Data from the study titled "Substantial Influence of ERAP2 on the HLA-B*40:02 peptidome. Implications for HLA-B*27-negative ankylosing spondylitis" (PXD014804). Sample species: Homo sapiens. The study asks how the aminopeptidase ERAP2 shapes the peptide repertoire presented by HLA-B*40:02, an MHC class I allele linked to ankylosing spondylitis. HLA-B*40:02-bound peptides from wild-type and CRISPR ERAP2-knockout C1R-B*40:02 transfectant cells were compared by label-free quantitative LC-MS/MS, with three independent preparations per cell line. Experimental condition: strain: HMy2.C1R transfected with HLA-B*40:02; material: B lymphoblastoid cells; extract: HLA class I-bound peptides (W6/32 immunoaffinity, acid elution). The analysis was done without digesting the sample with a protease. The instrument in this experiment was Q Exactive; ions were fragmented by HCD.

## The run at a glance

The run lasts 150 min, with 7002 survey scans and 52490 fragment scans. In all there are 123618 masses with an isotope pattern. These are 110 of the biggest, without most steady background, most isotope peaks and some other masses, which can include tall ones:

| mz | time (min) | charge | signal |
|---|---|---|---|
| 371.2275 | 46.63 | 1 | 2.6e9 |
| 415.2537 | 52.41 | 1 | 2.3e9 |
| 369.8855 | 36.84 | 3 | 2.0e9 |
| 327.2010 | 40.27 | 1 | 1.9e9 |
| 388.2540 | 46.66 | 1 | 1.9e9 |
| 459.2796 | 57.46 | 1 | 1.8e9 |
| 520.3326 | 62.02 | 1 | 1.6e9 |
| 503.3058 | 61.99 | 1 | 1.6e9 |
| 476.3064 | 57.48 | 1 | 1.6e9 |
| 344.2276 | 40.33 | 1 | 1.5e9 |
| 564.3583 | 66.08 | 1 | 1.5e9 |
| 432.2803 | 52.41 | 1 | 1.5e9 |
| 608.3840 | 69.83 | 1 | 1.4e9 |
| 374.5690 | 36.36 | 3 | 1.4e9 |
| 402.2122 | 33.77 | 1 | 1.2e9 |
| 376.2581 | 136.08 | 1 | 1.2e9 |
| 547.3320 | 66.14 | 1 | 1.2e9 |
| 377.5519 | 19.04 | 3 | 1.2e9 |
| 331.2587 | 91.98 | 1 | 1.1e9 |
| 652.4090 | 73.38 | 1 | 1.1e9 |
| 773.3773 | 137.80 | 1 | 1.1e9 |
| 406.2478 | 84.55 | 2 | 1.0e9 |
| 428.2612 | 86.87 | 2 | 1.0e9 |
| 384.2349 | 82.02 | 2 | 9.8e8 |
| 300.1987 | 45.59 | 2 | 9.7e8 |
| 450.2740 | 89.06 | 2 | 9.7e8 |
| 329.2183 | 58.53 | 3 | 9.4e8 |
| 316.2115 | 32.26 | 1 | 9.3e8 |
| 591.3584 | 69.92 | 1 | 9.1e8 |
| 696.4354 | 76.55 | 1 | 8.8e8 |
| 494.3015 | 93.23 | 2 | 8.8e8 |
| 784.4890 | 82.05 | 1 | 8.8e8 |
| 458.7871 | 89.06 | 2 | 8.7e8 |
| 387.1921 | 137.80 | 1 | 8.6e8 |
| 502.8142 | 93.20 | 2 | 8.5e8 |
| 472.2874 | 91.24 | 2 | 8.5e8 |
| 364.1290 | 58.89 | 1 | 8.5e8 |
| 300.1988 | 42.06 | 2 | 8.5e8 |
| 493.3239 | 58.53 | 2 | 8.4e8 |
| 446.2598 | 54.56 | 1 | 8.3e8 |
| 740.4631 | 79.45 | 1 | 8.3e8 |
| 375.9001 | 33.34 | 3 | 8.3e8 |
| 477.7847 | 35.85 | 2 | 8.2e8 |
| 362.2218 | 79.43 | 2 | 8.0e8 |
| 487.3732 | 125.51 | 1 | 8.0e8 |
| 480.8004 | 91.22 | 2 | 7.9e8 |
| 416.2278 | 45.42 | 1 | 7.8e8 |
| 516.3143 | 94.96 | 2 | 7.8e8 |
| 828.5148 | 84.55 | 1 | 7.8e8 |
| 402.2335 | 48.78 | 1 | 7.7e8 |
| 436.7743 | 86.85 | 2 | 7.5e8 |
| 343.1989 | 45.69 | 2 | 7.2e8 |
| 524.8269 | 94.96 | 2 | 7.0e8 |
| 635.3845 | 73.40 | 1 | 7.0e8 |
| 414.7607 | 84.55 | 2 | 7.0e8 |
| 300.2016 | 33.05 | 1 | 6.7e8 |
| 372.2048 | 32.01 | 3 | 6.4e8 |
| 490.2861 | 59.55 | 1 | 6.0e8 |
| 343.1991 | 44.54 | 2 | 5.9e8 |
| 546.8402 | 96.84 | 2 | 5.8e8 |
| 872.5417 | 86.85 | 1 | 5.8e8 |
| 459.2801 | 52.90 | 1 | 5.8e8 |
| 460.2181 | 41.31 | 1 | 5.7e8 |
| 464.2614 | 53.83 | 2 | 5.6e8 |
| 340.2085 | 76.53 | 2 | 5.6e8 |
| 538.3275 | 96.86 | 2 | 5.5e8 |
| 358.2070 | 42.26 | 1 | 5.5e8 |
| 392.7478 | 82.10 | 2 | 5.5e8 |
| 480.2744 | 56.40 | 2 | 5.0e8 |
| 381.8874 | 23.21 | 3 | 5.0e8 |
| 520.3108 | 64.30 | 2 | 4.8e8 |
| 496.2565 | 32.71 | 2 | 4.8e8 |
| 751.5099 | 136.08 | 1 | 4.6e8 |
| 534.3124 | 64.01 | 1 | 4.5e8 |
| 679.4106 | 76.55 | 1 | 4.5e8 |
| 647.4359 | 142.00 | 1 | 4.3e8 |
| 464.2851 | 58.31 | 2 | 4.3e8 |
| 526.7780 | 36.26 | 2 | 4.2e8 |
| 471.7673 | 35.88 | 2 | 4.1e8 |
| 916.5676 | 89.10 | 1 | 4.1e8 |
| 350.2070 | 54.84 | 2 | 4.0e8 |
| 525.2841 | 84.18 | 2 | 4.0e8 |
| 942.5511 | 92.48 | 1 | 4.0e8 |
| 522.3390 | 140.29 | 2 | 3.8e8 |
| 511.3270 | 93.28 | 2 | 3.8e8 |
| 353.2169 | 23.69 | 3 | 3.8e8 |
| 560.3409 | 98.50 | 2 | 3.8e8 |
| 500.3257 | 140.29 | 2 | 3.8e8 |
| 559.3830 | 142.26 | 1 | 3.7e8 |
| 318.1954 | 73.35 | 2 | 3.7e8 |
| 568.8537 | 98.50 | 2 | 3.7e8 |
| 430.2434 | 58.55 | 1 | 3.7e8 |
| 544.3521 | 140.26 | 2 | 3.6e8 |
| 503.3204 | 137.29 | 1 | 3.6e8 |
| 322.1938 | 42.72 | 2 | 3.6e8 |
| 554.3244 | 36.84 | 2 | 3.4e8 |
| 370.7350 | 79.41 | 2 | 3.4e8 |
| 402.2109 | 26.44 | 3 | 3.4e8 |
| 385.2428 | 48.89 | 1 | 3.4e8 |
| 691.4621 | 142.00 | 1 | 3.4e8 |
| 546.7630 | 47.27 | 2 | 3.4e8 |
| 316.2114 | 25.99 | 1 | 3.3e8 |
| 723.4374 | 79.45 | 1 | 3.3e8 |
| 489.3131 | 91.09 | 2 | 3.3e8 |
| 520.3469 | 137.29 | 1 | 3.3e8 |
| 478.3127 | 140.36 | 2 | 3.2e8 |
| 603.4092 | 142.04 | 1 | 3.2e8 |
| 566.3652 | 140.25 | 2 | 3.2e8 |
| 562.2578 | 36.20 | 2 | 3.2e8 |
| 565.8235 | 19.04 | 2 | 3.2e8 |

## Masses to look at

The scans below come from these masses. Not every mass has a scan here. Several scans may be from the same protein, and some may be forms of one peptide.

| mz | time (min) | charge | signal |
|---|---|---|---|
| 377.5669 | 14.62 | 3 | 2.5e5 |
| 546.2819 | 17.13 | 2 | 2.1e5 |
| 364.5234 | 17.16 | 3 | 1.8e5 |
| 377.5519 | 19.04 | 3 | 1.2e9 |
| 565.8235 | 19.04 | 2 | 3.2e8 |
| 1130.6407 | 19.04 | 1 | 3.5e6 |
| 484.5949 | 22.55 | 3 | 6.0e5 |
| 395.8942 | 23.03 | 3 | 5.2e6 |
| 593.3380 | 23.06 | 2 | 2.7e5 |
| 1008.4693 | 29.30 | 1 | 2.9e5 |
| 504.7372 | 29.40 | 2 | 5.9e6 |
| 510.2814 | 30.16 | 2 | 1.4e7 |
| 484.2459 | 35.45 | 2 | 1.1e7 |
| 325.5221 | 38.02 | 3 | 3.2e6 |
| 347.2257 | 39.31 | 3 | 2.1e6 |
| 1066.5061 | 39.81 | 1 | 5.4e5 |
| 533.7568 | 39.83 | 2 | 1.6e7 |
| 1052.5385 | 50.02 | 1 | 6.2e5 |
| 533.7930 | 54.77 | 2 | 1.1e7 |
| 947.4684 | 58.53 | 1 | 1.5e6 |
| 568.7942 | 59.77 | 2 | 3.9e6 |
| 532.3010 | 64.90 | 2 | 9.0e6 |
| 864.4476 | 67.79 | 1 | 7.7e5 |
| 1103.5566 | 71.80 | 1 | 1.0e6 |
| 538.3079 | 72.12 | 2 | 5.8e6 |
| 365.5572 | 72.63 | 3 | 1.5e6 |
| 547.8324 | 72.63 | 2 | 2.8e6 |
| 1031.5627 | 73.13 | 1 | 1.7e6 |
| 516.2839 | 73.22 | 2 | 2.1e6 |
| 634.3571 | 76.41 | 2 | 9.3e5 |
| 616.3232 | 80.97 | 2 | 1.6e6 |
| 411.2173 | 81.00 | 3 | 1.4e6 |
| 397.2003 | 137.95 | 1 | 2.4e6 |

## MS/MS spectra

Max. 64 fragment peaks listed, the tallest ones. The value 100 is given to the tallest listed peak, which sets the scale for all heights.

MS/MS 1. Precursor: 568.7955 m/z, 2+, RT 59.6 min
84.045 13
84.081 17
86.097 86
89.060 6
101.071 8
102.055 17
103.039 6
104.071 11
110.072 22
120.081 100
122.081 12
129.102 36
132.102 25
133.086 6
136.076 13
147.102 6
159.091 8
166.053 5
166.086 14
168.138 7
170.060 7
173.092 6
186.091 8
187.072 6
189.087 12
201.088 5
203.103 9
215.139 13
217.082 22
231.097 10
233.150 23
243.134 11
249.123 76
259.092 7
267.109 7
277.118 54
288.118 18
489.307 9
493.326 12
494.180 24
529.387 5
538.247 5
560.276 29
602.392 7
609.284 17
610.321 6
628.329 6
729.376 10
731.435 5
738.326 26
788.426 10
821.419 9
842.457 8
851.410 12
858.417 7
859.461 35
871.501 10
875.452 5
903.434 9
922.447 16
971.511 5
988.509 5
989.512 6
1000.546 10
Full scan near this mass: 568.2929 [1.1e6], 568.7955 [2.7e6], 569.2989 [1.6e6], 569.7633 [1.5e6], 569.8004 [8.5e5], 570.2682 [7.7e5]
Proposed peptide: FEEELKQTL
Match confidence: 99%
Annotation: imm F at 120.081; imm L/I at 86.097; a2 at 249.123; b2 at 277.118; parent-17^2+ at 560.276; y1 at 132.102; y2 at 233.150; imm K-17 at 84.081; imm E at 102.055; imm E-18 at 84.045; y2-18 at 215.139; int(EL) at 243.134; int(EE-28) at 231.097; y4 at 489.307; y7-18 at 842.457; imm Q at 101.071; int(EE) at 259.092; y5 at 602.392; y8 at 989.512; y6 at 731.435; y8-18 at 971.511
Further peaks fit a co-eluting peptide: FEAGDRQVTL, charge 2, m/z 568.29; its peaks: y7 at 788.426; y8 at 859.461; b8 at 903.434; y9 at 988.509

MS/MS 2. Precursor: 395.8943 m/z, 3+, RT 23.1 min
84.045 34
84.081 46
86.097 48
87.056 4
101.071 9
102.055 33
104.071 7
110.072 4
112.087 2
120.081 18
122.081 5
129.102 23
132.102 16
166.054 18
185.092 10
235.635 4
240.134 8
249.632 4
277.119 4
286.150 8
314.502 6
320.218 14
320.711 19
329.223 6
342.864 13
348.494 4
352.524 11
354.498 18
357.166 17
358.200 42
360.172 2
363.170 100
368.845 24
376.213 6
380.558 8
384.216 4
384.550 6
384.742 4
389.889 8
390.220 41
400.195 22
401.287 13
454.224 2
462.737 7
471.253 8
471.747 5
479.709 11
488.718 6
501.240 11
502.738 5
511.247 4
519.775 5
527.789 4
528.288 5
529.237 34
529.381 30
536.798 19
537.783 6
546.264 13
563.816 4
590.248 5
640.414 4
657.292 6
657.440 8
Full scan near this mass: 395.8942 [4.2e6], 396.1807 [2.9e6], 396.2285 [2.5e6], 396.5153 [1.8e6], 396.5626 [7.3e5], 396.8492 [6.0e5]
Proposed peptide: RENEQKRIL
Match confidence: 99%
Annotation: imm L/I at 86.097; imm K-17 at 84.081; parent-17^3+ at 390.220; b4 at 529.237; imm E-18 at 84.045; imm E at 102.055; y4 at 529.381; b3 at 400.195; y5-17^2+ at 320.711; y1 at 132.102; y3 at 401.287; a4 at 501.240; imm Q at 101.071; y5 at 657.440; b7^2+ at 471.253; b2 at 286.150; parent-18^3+ at 389.889; b7-17^2+ at 462.737; y5^2+ at 329.223; b5 at 657.292; b8^2+ iso1 at 528.288; y5-17 at 640.414; b8^2+ at 527.789; y6-18^2+ at 384.742; imm N at 87.056; imm R-17 at 112.087

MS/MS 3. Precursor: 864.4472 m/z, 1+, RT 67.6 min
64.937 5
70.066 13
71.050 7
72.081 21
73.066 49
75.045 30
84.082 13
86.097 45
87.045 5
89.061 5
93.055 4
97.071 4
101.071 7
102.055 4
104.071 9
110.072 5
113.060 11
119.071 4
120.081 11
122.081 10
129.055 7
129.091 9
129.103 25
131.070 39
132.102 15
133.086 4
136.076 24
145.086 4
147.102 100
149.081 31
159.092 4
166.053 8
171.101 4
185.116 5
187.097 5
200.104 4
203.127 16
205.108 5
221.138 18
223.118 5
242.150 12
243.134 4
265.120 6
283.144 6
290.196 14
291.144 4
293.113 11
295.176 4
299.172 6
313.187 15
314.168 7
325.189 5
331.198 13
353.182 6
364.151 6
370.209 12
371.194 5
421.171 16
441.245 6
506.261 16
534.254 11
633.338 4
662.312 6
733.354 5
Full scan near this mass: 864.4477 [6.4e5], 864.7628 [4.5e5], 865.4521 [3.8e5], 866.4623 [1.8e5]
Proposed peptide: YEAGIQAL
Match confidence: 98%
Annotation: imm L/I at 86.097; imm Y at 136.076; b4 at 421.171; a5 at 506.261; y3-18 at 313.187; y1 at 132.102; y3 at 331.198; b2 at 293.113; b5 at 534.254; imm Q at 101.071; b3 at 364.151; b6 at 662.312; a2 at 265.120; b7 at 733.354; imm E at 102.055

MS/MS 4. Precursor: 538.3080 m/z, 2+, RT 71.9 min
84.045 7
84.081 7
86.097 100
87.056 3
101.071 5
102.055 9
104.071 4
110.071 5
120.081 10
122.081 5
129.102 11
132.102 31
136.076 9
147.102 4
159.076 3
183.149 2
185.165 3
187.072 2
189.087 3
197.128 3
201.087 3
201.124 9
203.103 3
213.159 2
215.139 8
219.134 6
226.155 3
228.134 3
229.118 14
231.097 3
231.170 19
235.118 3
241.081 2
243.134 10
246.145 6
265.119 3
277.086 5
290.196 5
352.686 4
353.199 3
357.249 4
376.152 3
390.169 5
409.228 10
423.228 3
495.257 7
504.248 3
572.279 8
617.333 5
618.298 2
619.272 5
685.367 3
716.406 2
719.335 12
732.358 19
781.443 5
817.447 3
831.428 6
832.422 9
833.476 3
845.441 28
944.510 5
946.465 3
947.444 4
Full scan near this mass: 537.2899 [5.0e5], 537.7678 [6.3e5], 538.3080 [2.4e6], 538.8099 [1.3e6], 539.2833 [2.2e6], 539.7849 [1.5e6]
Proposed peptide: VEM[Oxidation]KDIIVL
Match confidence: 95%
Annotation: imm L/I at 86.097; y1 at 132.102; b7 at 845.441; b6 at 732.358; y2 at 231.170; b2 at 229.118; a2 at 201.124; imm E at 102.055; imm E-18 at 84.045; imm K-17 at 84.081; int(EM[Oxidation]) at 277.086; b7-64 at 781.443; b8 at 944.510; b5 at 619.272; a7 at 817.447; b4 at 504.248; b7^2+ at 423.228; b3 at 376.152; y2-18 at 213.159

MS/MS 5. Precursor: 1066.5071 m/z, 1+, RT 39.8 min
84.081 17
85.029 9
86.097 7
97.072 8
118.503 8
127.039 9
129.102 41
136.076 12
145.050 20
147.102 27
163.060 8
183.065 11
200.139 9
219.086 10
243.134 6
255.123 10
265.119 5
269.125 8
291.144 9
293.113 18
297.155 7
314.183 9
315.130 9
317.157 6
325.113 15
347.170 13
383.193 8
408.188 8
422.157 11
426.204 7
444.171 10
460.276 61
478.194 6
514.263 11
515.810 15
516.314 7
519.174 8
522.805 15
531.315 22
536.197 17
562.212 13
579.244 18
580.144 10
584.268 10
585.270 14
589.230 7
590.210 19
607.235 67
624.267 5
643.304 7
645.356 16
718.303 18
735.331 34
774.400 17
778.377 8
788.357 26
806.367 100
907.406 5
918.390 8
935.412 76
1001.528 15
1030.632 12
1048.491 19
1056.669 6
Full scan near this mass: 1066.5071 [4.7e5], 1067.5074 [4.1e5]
Proposed peptide: YEENAKAEL
Match confidence: 99%
Annotation: b7 at 806.367; b8 at 935.412; b5 at 607.235; y4 at 460.276; b6 at 735.331; b7-18 at 788.357; y5 at 531.315; b5-17 at 590.210; parent-18 at 1048.491; a5 at 579.244; b2 at 293.113; b6-17 at 718.303; imm K-17 at 84.081; b4 at 536.197; y7 at 774.400; y6 at 645.356; imm Y at 136.076; b3 at 422.157; int(EENA) at 444.171; int(NAK) at 314.183; int(AK) at 200.139; int(ENA) at 315.130; b4-17 at 519.174; a7 at 778.377; b8-17 at 918.390; imm L/I at 86.097; b5-18 at 589.230; y2-18 at 243.134; a2 at 265.119

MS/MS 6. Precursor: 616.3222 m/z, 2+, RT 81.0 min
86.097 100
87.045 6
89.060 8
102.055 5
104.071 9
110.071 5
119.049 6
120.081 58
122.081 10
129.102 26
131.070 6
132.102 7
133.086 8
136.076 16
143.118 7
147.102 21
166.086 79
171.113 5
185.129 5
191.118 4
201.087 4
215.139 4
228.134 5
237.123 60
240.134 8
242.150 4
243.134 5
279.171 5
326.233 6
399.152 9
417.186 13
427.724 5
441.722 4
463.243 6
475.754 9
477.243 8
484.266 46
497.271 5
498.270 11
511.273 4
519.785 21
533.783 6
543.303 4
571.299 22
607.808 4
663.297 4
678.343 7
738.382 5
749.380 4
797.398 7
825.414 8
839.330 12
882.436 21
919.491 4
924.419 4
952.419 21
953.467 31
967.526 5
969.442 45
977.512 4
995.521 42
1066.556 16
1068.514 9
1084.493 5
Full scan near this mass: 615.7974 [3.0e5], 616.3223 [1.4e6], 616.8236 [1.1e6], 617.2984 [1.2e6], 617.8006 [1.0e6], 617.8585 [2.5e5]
Proposed peptide: KEKEYFGIAF
Match confidence: 99%
Annotation: imm L/I at 86.097; y1 at 166.086; y2 at 237.123; imm F at 120.081; b8 at 995.521; b7 at 882.436; imm Y at 136.076; b9 at 1066.556; b6 at 825.414; b2-18 at 240.134; int(GI-28) at 143.118; b5 at 678.343; b9^2+ at 533.783; int(GI) at 171.113; b4-18 at 497.271; imm E at 102.055; int(IA) at 185.129; a8 at 967.526; b8-18 at 977.512; b7^2+ at 441.722; int(GIA) at 242.150; parent-17^2+ at 607.808

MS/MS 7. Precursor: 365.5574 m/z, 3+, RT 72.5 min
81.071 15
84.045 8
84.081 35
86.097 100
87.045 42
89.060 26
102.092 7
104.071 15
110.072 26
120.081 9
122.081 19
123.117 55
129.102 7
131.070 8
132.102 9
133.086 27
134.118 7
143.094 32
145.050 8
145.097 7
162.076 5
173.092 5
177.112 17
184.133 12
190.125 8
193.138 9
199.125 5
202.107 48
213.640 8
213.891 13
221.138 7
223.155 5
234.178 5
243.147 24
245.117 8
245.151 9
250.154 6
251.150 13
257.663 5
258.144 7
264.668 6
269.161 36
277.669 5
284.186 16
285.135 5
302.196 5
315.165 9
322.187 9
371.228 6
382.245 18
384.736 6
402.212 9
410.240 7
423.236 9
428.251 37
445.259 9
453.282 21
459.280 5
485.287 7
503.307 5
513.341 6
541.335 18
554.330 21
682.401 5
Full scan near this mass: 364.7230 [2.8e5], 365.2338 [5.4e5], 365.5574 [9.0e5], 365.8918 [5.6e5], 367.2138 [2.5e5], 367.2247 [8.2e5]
Proposed peptide: KELGITALHI
Match confidence: 99%
Annotation: imm L/I at 86.097; b4 at 428.251; y2 at 269.161; imm K-17 at 84.081; imm H at 110.072; y5 at 554.330; y4 at 453.282; b5 at 541.335; y3 at 382.245; b3-18^2+ at 177.112; y2-18 at 251.150; y1 at 132.102; int(ALH) at 322.187; int(TALH) at 423.236; imm E-18 at 84.045; b2 at 258.144; b4-18 at 410.240; a5 at 513.341; b3 at 371.228; y5^2+ at 277.669

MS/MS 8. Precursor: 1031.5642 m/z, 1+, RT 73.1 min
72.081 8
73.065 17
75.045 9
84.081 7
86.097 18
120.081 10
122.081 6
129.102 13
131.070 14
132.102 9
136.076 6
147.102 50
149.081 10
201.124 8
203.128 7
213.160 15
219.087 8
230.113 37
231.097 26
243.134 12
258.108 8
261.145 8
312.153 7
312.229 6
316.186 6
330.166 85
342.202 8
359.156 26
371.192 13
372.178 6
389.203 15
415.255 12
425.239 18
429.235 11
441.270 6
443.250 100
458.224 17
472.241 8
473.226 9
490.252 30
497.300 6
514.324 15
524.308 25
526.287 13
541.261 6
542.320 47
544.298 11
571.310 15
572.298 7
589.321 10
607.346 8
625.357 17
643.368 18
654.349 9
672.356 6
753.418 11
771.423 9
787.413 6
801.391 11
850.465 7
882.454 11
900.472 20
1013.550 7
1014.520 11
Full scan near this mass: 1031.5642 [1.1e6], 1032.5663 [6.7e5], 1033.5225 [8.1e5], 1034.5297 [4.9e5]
Proposed peptide: TEVLVTQEI
Match confidence: 99%
Annotation: b4 at 443.250; b3 at 330.166; b5 at 542.320; int(TQ) at 230.113; y4 at 490.252; int(TQE) at 359.156; b2 at 231.097; b5-18 at 524.308; b8 at 900.472; imm L/I at 86.097; b4-18 at 425.239; b6 at 643.368; int(VTQE) at 458.224; b6-18 at 625.357; a5 at 514.324; int(VL) at 213.160; y5-18 at 571.310; y3 at 389.203; y3-18 at 371.192; a4 at 415.255; y2-18 at 243.134; b7-18 at 753.418; b8-18 at 882.454; y5 at 589.321; y4-17 at 473.226; b7 at 771.423; y1 at 132.102; imm V at 72.081; int(QE) at 258.108; y2 at 261.145; y4-18 at 472.241; int(VT) at 201.124; int(EVL) at 342.202; y5-17 at 572.298; parent-18 at 1013.550; int(VLV) at 312.229; int(EVLV) at 441.270

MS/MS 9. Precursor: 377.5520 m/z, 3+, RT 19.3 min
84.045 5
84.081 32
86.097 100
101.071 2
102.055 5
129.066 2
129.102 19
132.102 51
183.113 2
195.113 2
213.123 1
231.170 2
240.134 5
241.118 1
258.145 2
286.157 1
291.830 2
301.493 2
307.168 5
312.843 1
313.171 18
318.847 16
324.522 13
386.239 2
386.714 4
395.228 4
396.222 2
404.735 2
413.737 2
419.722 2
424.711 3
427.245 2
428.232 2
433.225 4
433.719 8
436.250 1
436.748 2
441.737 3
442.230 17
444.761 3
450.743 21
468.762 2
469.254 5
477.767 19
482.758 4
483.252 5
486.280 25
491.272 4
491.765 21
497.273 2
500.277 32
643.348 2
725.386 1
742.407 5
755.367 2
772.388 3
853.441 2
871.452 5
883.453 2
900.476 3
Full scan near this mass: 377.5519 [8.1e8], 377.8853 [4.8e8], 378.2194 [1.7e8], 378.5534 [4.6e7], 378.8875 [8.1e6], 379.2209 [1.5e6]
Proposed peptide: KEKKEEQVI
Match confidence: 98%
Annotation: imm L/I at 86.097; y1 at 132.102; imm K-17 at 84.081; b8^2+ at 500.277; b7^2+ at 450.743; b8-17^2+ at 491.765; b7-17^2+ at 442.230; imm E-18 at 84.045; imm E at 102.055; b2-18 at 240.134; b8-18^2+ at 491.272; b6^2+ at 386.714; b7 at 900.476; b7-18^2+ at 441.737; b2 at 258.145; b7-17 at 883.453; y2 at 231.170; b3 at 386.239; imm Q at 101.071; b2-17 at 241.118

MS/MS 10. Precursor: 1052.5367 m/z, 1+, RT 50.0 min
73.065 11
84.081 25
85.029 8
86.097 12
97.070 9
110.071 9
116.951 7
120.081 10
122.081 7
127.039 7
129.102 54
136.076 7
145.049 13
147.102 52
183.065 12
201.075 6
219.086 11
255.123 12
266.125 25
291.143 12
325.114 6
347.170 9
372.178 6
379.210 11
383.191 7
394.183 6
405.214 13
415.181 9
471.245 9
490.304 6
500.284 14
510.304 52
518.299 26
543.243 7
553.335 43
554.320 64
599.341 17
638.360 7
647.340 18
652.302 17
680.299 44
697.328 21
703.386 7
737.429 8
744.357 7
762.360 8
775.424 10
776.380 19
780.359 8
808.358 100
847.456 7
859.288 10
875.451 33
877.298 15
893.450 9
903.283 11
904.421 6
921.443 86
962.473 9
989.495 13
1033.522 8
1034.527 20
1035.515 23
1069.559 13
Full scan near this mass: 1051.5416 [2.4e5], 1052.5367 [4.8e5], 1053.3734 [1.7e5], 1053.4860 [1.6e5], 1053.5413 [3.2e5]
Proposed peptide: AEDVQHQIL
Match confidence: 99%
Annotation: b7 at 808.358; b8 at 921.443; y4 at 510.304; b6 at 680.299; parent-17 at 1035.515; parent-18 at 1034.527; a6 at 652.302; imm L/I at 86.097; int(HQI) at 379.210; imm H at 110.071; b4 at 415.181; a8 at 893.450; a7 at 780.359; y6 at 737.429; y5 at 638.360; b5 at 543.243; int(QHQ) at 394.183; b8-17 at 904.421

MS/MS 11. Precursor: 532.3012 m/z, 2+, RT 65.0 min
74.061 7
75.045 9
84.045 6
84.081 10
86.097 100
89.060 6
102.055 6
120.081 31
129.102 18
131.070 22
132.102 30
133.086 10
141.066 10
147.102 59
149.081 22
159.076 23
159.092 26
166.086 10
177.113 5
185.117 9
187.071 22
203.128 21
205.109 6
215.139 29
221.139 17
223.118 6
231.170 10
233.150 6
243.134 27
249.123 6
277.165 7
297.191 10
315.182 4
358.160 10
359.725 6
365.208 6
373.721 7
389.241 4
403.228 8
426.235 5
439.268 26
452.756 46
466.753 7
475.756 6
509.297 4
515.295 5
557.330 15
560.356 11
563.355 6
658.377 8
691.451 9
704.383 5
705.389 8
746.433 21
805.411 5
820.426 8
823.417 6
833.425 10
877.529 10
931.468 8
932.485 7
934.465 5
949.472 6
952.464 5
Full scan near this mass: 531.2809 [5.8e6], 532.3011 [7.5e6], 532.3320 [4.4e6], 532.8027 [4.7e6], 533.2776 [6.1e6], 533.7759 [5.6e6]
Proposed peptide: none found

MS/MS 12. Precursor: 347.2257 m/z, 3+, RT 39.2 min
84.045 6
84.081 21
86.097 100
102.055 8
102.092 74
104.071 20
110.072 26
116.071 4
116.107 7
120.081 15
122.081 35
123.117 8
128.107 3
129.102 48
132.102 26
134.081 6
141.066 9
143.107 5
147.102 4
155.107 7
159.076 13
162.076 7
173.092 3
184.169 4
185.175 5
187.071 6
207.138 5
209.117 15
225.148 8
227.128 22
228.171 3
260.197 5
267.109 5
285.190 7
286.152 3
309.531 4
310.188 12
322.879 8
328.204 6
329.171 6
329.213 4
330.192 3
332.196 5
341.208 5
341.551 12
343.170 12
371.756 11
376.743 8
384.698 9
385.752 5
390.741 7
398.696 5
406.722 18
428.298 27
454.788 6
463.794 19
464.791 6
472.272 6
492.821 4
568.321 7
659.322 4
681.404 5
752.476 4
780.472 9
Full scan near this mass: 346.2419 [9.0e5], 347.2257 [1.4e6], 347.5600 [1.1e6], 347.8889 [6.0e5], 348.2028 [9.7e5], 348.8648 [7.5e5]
Proposed peptide: REGPKLVKL
Match confidence: 99%
Annotation: imm L/I at 86.097; y1 at 132.102; imm K-17 at 84.081; b3 at 343.170; parent-17^3+ at 341.551; b7 at 780.472; imm E at 102.055; b5 at 568.321; b7^2+ at 390.741; imm E-18 at 84.045; b8^2+ at 454.788; y2 at 260.197; b6 at 681.404; b6^2+ at 341.208; a7 at 752.476; b2 at 286.152

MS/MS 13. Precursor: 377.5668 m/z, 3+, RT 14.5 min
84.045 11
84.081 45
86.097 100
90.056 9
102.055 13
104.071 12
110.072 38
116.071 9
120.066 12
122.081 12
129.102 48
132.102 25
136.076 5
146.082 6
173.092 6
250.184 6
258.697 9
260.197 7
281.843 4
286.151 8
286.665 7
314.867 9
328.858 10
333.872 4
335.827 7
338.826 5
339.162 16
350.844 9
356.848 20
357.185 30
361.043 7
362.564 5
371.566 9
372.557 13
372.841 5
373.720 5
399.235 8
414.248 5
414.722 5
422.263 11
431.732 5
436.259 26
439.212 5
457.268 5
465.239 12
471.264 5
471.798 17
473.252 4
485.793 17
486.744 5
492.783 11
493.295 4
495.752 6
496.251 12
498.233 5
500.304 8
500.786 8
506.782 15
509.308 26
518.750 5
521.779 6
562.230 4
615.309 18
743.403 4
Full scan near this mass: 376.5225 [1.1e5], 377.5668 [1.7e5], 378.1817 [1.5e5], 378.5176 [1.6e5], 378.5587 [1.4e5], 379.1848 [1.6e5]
Proposed peptide: REITDKKKI
Match confidence: 90%
Annotation: imm L/I at 86.097; imm K-17 at 84.081; b7^2+ at 436.259; y1 at 132.102; b5 at 615.309; imm E at 102.055; imm E-18 at 84.045; parent-18^3+ at 371.566; y4^2+ at 258.697; b8^2+ at 500.304; b2 at 286.151; b3 at 399.235; y2 at 260.197; y4-17^2+ at 250.184; b6 at 743.403

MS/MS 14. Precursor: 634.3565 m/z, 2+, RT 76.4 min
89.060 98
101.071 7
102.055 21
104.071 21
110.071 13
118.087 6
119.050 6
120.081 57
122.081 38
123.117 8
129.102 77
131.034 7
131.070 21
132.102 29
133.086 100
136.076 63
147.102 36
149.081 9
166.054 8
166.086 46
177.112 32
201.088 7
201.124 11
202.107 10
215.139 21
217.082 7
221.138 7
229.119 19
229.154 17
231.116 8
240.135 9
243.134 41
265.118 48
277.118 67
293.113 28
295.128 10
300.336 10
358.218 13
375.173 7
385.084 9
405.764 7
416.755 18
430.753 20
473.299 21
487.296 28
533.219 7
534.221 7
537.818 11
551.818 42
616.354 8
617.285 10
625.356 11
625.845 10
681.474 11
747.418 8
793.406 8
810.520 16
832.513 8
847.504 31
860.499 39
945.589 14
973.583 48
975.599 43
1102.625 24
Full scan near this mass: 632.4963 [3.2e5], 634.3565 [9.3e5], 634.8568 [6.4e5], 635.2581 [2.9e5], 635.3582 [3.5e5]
Proposed peptide: YEKGRLIIEF
Match confidence: 99%
Annotation: y2-18 at 277.118; imm Y at 136.076; imm F at 120.081; a2 at 265.118; b8 at 973.583; y1 at 166.086; y8 at 975.599; b9^2+ at 551.818; int(IE) at 243.134; b7 at 860.499; y7 at 847.504; b2 at 293.113; b8^2+ at 487.296; b9 at 1102.625; imm E at 102.055; int(IE-28) at 215.139; b7^2+ at 430.753; a8 at 945.589; parent-18^2+ at 625.356; y2 at 295.128; parent-17^2+ at 625.845; b6 at 747.418

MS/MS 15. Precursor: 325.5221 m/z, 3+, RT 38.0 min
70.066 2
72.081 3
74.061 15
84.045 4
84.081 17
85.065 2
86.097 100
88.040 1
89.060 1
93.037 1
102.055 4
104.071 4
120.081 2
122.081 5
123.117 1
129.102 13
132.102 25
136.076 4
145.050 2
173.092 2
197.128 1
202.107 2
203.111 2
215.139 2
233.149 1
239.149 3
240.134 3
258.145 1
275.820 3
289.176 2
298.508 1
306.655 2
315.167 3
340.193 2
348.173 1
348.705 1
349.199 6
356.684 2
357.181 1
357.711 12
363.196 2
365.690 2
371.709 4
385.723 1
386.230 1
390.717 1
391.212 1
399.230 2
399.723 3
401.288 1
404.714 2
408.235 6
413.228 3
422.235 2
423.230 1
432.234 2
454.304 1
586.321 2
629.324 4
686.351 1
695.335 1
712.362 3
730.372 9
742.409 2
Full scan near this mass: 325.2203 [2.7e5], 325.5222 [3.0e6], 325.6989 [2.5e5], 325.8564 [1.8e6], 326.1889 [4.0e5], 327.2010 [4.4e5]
Proposed peptide: KEKGGELTL
Match confidence: 70%
Other candidates: KENKELTL, 5%
More than one sequence is compatible with the scan.
Annotation (top candidate): imm L/I at 86.097; y1 at 132.102; imm K-17 at 84.081; imm T at 74.061; b6 at 629.324; b7^2+ at 371.709; imm E-18 at 84.045; imm E at 102.055; b2-18 at 240.134; b6^2+ at 315.167; b8-18^2+ at 413.228; b7 at 742.409; b7-17^2+ at 363.196; b8^2+ at 422.235; y2-18 at 215.139; b6-17^2+ at 306.655; y2 at 233.149; b2 at 258.145

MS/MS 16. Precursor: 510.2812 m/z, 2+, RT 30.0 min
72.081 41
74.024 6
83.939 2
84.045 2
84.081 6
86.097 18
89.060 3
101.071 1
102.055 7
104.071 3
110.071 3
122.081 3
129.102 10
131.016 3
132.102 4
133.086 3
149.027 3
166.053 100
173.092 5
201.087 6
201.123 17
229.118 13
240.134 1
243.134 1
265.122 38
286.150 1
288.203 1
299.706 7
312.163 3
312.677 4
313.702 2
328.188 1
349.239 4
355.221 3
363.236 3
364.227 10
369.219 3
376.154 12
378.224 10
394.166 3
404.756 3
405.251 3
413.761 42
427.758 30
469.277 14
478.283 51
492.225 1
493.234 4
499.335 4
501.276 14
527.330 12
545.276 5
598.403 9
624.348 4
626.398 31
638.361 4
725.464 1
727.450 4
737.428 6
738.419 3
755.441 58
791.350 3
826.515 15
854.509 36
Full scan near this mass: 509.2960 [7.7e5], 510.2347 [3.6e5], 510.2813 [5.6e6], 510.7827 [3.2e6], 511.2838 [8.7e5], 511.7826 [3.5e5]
Proposed peptide: REKIVEVM[Oxidation]
Match confidence: 99%
Annotation: y1 at 166.053; b6 at 755.441; parent-64^2+ at 478.283; imm V at 72.081; y2 at 265.122; b7 at 854.509; b5 at 626.398; b7^2+ at 427.758; imm L/I at 86.097; y2-64 at 201.123; a7 at 826.515; parent-18^2+ at 501.276; int(VE) at 229.118; y3-18 at 376.154; b4 at 527.330; b6^2+ at 378.224; a5 at 598.403; imm E at 102.055; b6-18 at 737.428; imm K-17 at 84.081; a6 at 727.450; a4 at 499.335; y4 at 493.234; b6-18^2+ at 369.219; b6-17 at 738.419; y3 at 394.166; imm E-18 at 84.045; b5^2+ at 313.702; int(VEV) at 328.188; b2 at 286.150

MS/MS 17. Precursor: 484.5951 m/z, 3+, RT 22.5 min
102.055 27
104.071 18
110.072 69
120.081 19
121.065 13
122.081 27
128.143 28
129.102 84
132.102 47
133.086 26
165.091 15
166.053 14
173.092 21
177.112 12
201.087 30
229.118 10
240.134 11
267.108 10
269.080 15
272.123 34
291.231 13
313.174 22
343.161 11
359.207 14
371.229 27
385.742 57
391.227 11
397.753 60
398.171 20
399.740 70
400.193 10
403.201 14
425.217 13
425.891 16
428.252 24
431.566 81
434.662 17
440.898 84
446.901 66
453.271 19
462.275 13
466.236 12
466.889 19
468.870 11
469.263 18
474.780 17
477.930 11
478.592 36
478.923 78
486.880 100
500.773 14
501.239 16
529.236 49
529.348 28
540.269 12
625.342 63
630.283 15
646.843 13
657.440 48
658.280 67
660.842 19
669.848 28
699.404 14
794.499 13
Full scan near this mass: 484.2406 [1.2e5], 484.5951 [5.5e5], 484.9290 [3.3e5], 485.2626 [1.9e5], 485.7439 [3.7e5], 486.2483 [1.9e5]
Proposed peptide: RENEEHKRQLL
Match confidence: 99%
Annotation: parent-17^3+ at 478.923; imm H at 110.072; b5 at 658.280; y6^2+ at 397.753; b4 at 529.236; y5 at 657.440; y1 at 132.102; parent-18^3+ at 478.592; y4 at 529.348; imm E at 102.055; b6^2+ at 398.171; b10^2+ at 660.842; y7-18^2+ at 453.271; a4 at 501.239; a5 at 630.283; y7^2+ at 462.275; y6 at 794.499; b8^2+ at 540.269; b3 at 400.193

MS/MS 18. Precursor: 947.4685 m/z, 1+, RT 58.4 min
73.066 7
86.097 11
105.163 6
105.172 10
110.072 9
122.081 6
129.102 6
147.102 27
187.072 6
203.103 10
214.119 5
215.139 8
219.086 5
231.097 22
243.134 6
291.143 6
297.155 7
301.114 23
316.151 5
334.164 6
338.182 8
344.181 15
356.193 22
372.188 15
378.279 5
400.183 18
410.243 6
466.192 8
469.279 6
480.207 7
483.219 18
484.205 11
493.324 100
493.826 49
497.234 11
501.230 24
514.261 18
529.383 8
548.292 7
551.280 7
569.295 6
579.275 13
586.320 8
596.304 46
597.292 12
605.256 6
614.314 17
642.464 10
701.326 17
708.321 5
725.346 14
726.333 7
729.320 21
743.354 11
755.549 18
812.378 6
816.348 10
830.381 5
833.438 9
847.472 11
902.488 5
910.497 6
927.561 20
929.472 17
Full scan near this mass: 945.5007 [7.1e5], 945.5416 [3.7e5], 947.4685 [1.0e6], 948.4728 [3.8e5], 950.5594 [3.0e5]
Proposed peptide: GENVTIESV
Match confidence: 99%
Annotation: b6-18 at 596.304; b5 at 501.230; b3 at 301.114; b5-18 at 483.219; b4 at 400.183; b6 at 614.314; int(TIE) at 344.181; a4 at 372.188; b7-18 at 725.346; b6-17 at 597.292; imm L/I at 86.097; b5-17 at 484.205; b7 at 743.354; a6 at 586.320; b7-17 at 726.333; y5 at 548.292; b8-18 at 812.378; y3 at 334.164; b2 at 187.072; y3-18 at 316.151; b8 at 830.381

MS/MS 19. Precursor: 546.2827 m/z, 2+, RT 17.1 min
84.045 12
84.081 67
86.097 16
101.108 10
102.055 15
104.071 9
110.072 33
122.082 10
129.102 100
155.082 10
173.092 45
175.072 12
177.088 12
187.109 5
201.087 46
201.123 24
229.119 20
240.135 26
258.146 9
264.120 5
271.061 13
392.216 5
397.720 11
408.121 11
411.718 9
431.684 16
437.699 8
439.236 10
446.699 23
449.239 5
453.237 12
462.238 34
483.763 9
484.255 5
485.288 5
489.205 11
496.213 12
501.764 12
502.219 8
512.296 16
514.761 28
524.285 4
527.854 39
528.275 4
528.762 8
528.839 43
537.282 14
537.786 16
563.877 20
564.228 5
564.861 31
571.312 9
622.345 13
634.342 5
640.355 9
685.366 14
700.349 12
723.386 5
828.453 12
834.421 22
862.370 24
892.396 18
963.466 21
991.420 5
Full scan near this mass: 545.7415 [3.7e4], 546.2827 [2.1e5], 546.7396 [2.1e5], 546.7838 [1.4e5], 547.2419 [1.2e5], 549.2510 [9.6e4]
Proposed peptide: KEAELEKSSA
Match confidence: 99%
Annotation: imm K-17 at 84.081; b2-18 at 240.135; y8 at 834.421; y9 at 963.466; imm L/I at 86.097; parent-18^2+ iso1 at 537.786; imm E at 102.055; parent-18^2+ at 537.282; y2 at 177.088; b6 at 700.349; b9^2+ at 501.764; imm E-18 at 84.045; b7 at 828.453; a1 at 101.108; b5 at 571.312; b2 at 258.146; b8-18^2+ at 449.239; y4 at 392.216; y6 at 634.342; y3 at 264.120

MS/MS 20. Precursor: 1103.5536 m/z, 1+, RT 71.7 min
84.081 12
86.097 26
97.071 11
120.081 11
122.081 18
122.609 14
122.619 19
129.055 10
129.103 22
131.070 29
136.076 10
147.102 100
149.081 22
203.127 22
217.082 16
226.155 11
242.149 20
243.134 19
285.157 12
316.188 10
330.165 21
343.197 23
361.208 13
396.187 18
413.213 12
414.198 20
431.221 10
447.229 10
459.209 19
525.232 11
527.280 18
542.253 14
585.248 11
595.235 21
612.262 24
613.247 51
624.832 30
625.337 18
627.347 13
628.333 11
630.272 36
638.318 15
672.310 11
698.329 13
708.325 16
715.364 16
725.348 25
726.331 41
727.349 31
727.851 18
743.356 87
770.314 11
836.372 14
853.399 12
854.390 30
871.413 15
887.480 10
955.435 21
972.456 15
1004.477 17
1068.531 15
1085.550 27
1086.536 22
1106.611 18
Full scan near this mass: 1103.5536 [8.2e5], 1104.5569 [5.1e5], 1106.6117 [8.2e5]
Proposed peptide: SELEGNLQTL
Match confidence: 99%
Annotation: b7 at 743.356; b6-17 at 613.247; b7-17 at 726.331; b6 at 630.272; b8-17 at 854.390; parent-18 at 1085.550; imm L/I at 86.097; b7-18 at 725.348; b6-18 at 612.262; y3-18 at 343.197; parent-17 at 1086.536; b3 at 330.165; b9-17 at 955.435; int(LQ) at 242.149; int(LEGN) at 414.198; int(EL) at 243.134; b4 at 459.209; a7 at 715.364; b2 at 217.082; b9 at 972.456; b8 at 871.413; y3 at 361.208; y6-18 at 627.347; int(GNL) at 285.157; int(GNLQ) at 413.213; b8-18 at 853.399; y6-17 at 628.333; y8 at 887.480

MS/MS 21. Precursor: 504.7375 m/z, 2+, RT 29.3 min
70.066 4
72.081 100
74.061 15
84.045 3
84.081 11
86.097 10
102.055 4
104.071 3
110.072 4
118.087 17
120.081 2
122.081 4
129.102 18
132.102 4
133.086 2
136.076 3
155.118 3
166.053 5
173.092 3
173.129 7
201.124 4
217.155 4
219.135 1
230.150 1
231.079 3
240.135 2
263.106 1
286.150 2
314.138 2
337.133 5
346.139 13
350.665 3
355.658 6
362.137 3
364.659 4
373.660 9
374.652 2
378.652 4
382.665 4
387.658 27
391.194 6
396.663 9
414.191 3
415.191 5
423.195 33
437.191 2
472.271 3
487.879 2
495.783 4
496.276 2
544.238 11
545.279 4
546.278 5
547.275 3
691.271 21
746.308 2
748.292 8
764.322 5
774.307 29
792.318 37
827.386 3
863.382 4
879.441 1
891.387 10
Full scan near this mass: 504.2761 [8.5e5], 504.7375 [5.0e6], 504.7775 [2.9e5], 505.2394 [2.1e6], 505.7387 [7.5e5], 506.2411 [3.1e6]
Proposed peptide: REEEM[Oxidation]TVV
Match confidence: 99%
Annotation: imm V at 72.081; b6 at 792.318; b6-18 at 774.307; b6-18^2+ at 387.658; b5 at 691.271; y1 at 118.087; imm T at 74.061; b5^2+ at 346.139; b4 at 544.238; b7 at 891.387; b6^2+ at 396.663; int(TV-28) at 173.129; b5-18^2+ at 337.133; b3 at 415.191; a6 at 764.322; int(TV) at 201.124; y2 at 217.155; imm E at 102.055; imm E-18 at 84.045; b7-64 at 827.386; b2 at 286.150; b7-18^2+ at 437.191

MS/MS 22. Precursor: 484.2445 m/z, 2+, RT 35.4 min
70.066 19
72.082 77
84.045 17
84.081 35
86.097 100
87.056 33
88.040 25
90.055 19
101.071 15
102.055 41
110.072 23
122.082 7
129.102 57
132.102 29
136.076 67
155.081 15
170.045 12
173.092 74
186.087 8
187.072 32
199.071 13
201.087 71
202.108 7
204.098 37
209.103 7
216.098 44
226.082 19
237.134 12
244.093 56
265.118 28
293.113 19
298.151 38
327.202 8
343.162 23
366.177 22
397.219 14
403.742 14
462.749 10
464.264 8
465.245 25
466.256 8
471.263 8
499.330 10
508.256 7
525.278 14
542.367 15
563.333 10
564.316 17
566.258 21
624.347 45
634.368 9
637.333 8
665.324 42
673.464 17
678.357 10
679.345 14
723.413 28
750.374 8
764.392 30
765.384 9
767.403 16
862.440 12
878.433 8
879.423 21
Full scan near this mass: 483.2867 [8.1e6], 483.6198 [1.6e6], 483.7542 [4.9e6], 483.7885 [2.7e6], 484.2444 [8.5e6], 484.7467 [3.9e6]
Proposed peptide: AEVEHVVNA
Match confidence: 99%
Annotation: imm V at 72.082; a2 at 173.092; b2 at 201.087; b6 at 665.324; imm E at 102.055; y2 at 204.098; imm N at 87.056; y2-17 at 187.072; b7 at 764.392; int(VEHV) at 465.245; imm H at 110.072; int(VEH) at 366.177; y8-17 at 879.423; b5 at 566.258; y1 at 90.055; imm E-18 at 84.045; y7 at 767.403; y2-18 at 186.087; y7-17 at 750.374; b8 at 878.433; a6 at 637.333

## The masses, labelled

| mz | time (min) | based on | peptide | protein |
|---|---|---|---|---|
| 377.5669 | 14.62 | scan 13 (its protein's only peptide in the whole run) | REITDKKKI | HPF1 (rests on one peptide) |
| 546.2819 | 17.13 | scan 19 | KEAELEKSSA | HMMR |
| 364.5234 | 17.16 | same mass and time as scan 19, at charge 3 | KEAELEKSSA | HMMR |
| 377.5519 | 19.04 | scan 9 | KEKKEEQVI | RPS14 |
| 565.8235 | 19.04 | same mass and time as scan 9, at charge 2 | KEKKEEQVI | RPS14 |
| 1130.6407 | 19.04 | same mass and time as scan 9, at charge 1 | KEKKEEQVI | RPS14 |
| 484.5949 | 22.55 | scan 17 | RENEEHKRQLL | TNIK |
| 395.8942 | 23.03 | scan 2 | RENEQKRIL | CTNNBL1 |
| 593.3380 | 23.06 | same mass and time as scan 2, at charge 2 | RENEQKRIL | CTNNBL1 |
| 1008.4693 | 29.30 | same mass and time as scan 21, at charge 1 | REEEM[Oxidation]TVV | CTNNBL1 |
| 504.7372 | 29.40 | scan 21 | REEEM[Oxidation]TVV | CTNNBL1 |
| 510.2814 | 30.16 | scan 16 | REKIVEVM[Oxidation] | ACTR2 |
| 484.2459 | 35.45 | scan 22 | AEVEHVVNA | DCXR |
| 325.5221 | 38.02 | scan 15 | KEKGGELTL (uncertain) | - |
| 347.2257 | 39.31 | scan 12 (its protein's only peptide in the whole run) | REGPKLVKL | SAMD9 (rests on one peptide) |
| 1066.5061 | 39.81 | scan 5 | YEENAKAEL | BBS2 |
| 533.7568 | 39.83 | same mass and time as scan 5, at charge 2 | YEENAKAEL | BBS2 |
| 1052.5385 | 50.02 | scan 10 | AEDVQHQIL | HMMR |
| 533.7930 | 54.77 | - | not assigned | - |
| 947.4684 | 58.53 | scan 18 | GENVTIESV | FUS |
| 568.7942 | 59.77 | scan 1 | FEEELKQTL | HMMR |
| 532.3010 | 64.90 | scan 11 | not assigned | - |
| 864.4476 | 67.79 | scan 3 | YEAGIQAL | PPP1R9B |
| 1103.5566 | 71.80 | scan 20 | SELEGNLQTL | PPP1R9B |
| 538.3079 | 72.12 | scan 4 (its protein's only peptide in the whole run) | VEM[Oxidation]KDIIVL | SLC1A4 (rests on one peptide) |
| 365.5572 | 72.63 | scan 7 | KELGITALHI | RPS14 |
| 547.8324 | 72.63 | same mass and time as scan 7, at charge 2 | KELGITALHI | RPS14 |
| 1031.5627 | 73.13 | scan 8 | TEVLVTQEI | EHBP1L1 |
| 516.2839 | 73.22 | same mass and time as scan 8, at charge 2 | TEVLVTQEI | EHBP1L1 |
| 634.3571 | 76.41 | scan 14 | YEKGRLIIEF | DNAJA1 |
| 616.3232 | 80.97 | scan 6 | KEKEYFGIAF | FRMD4A |
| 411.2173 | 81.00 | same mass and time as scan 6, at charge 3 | KEKEYFGIAF | FRMD4A |
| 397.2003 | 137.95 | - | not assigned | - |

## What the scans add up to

- Scans 1, 10 and 19: 3 peptides of Hyaluronan mediated motility receptor (HMMR, O75330). These scans cover residues 374-382, 423-432 and 491-499 of its 724 residues.
- Scans 2 and 21: 2 peptides of Beta-catenin-like protein 1 (CTNNBL1, Q8WYA6). These scans cover residues 42-49 and 549-557 of its 563 residues.
- Scans 3 and 20: 2 peptides of Neurabin-2 (PPP1R9B, Q96SB3). These scans cover residues 23-30 and 802-811 of its 817 residues.
- Scans 7 and 9: 2 peptides of Small ribosomal subunit protein uS11 (RPS14, P62263). These scans cover residues 7-15 and 86-95 of its 151 residues.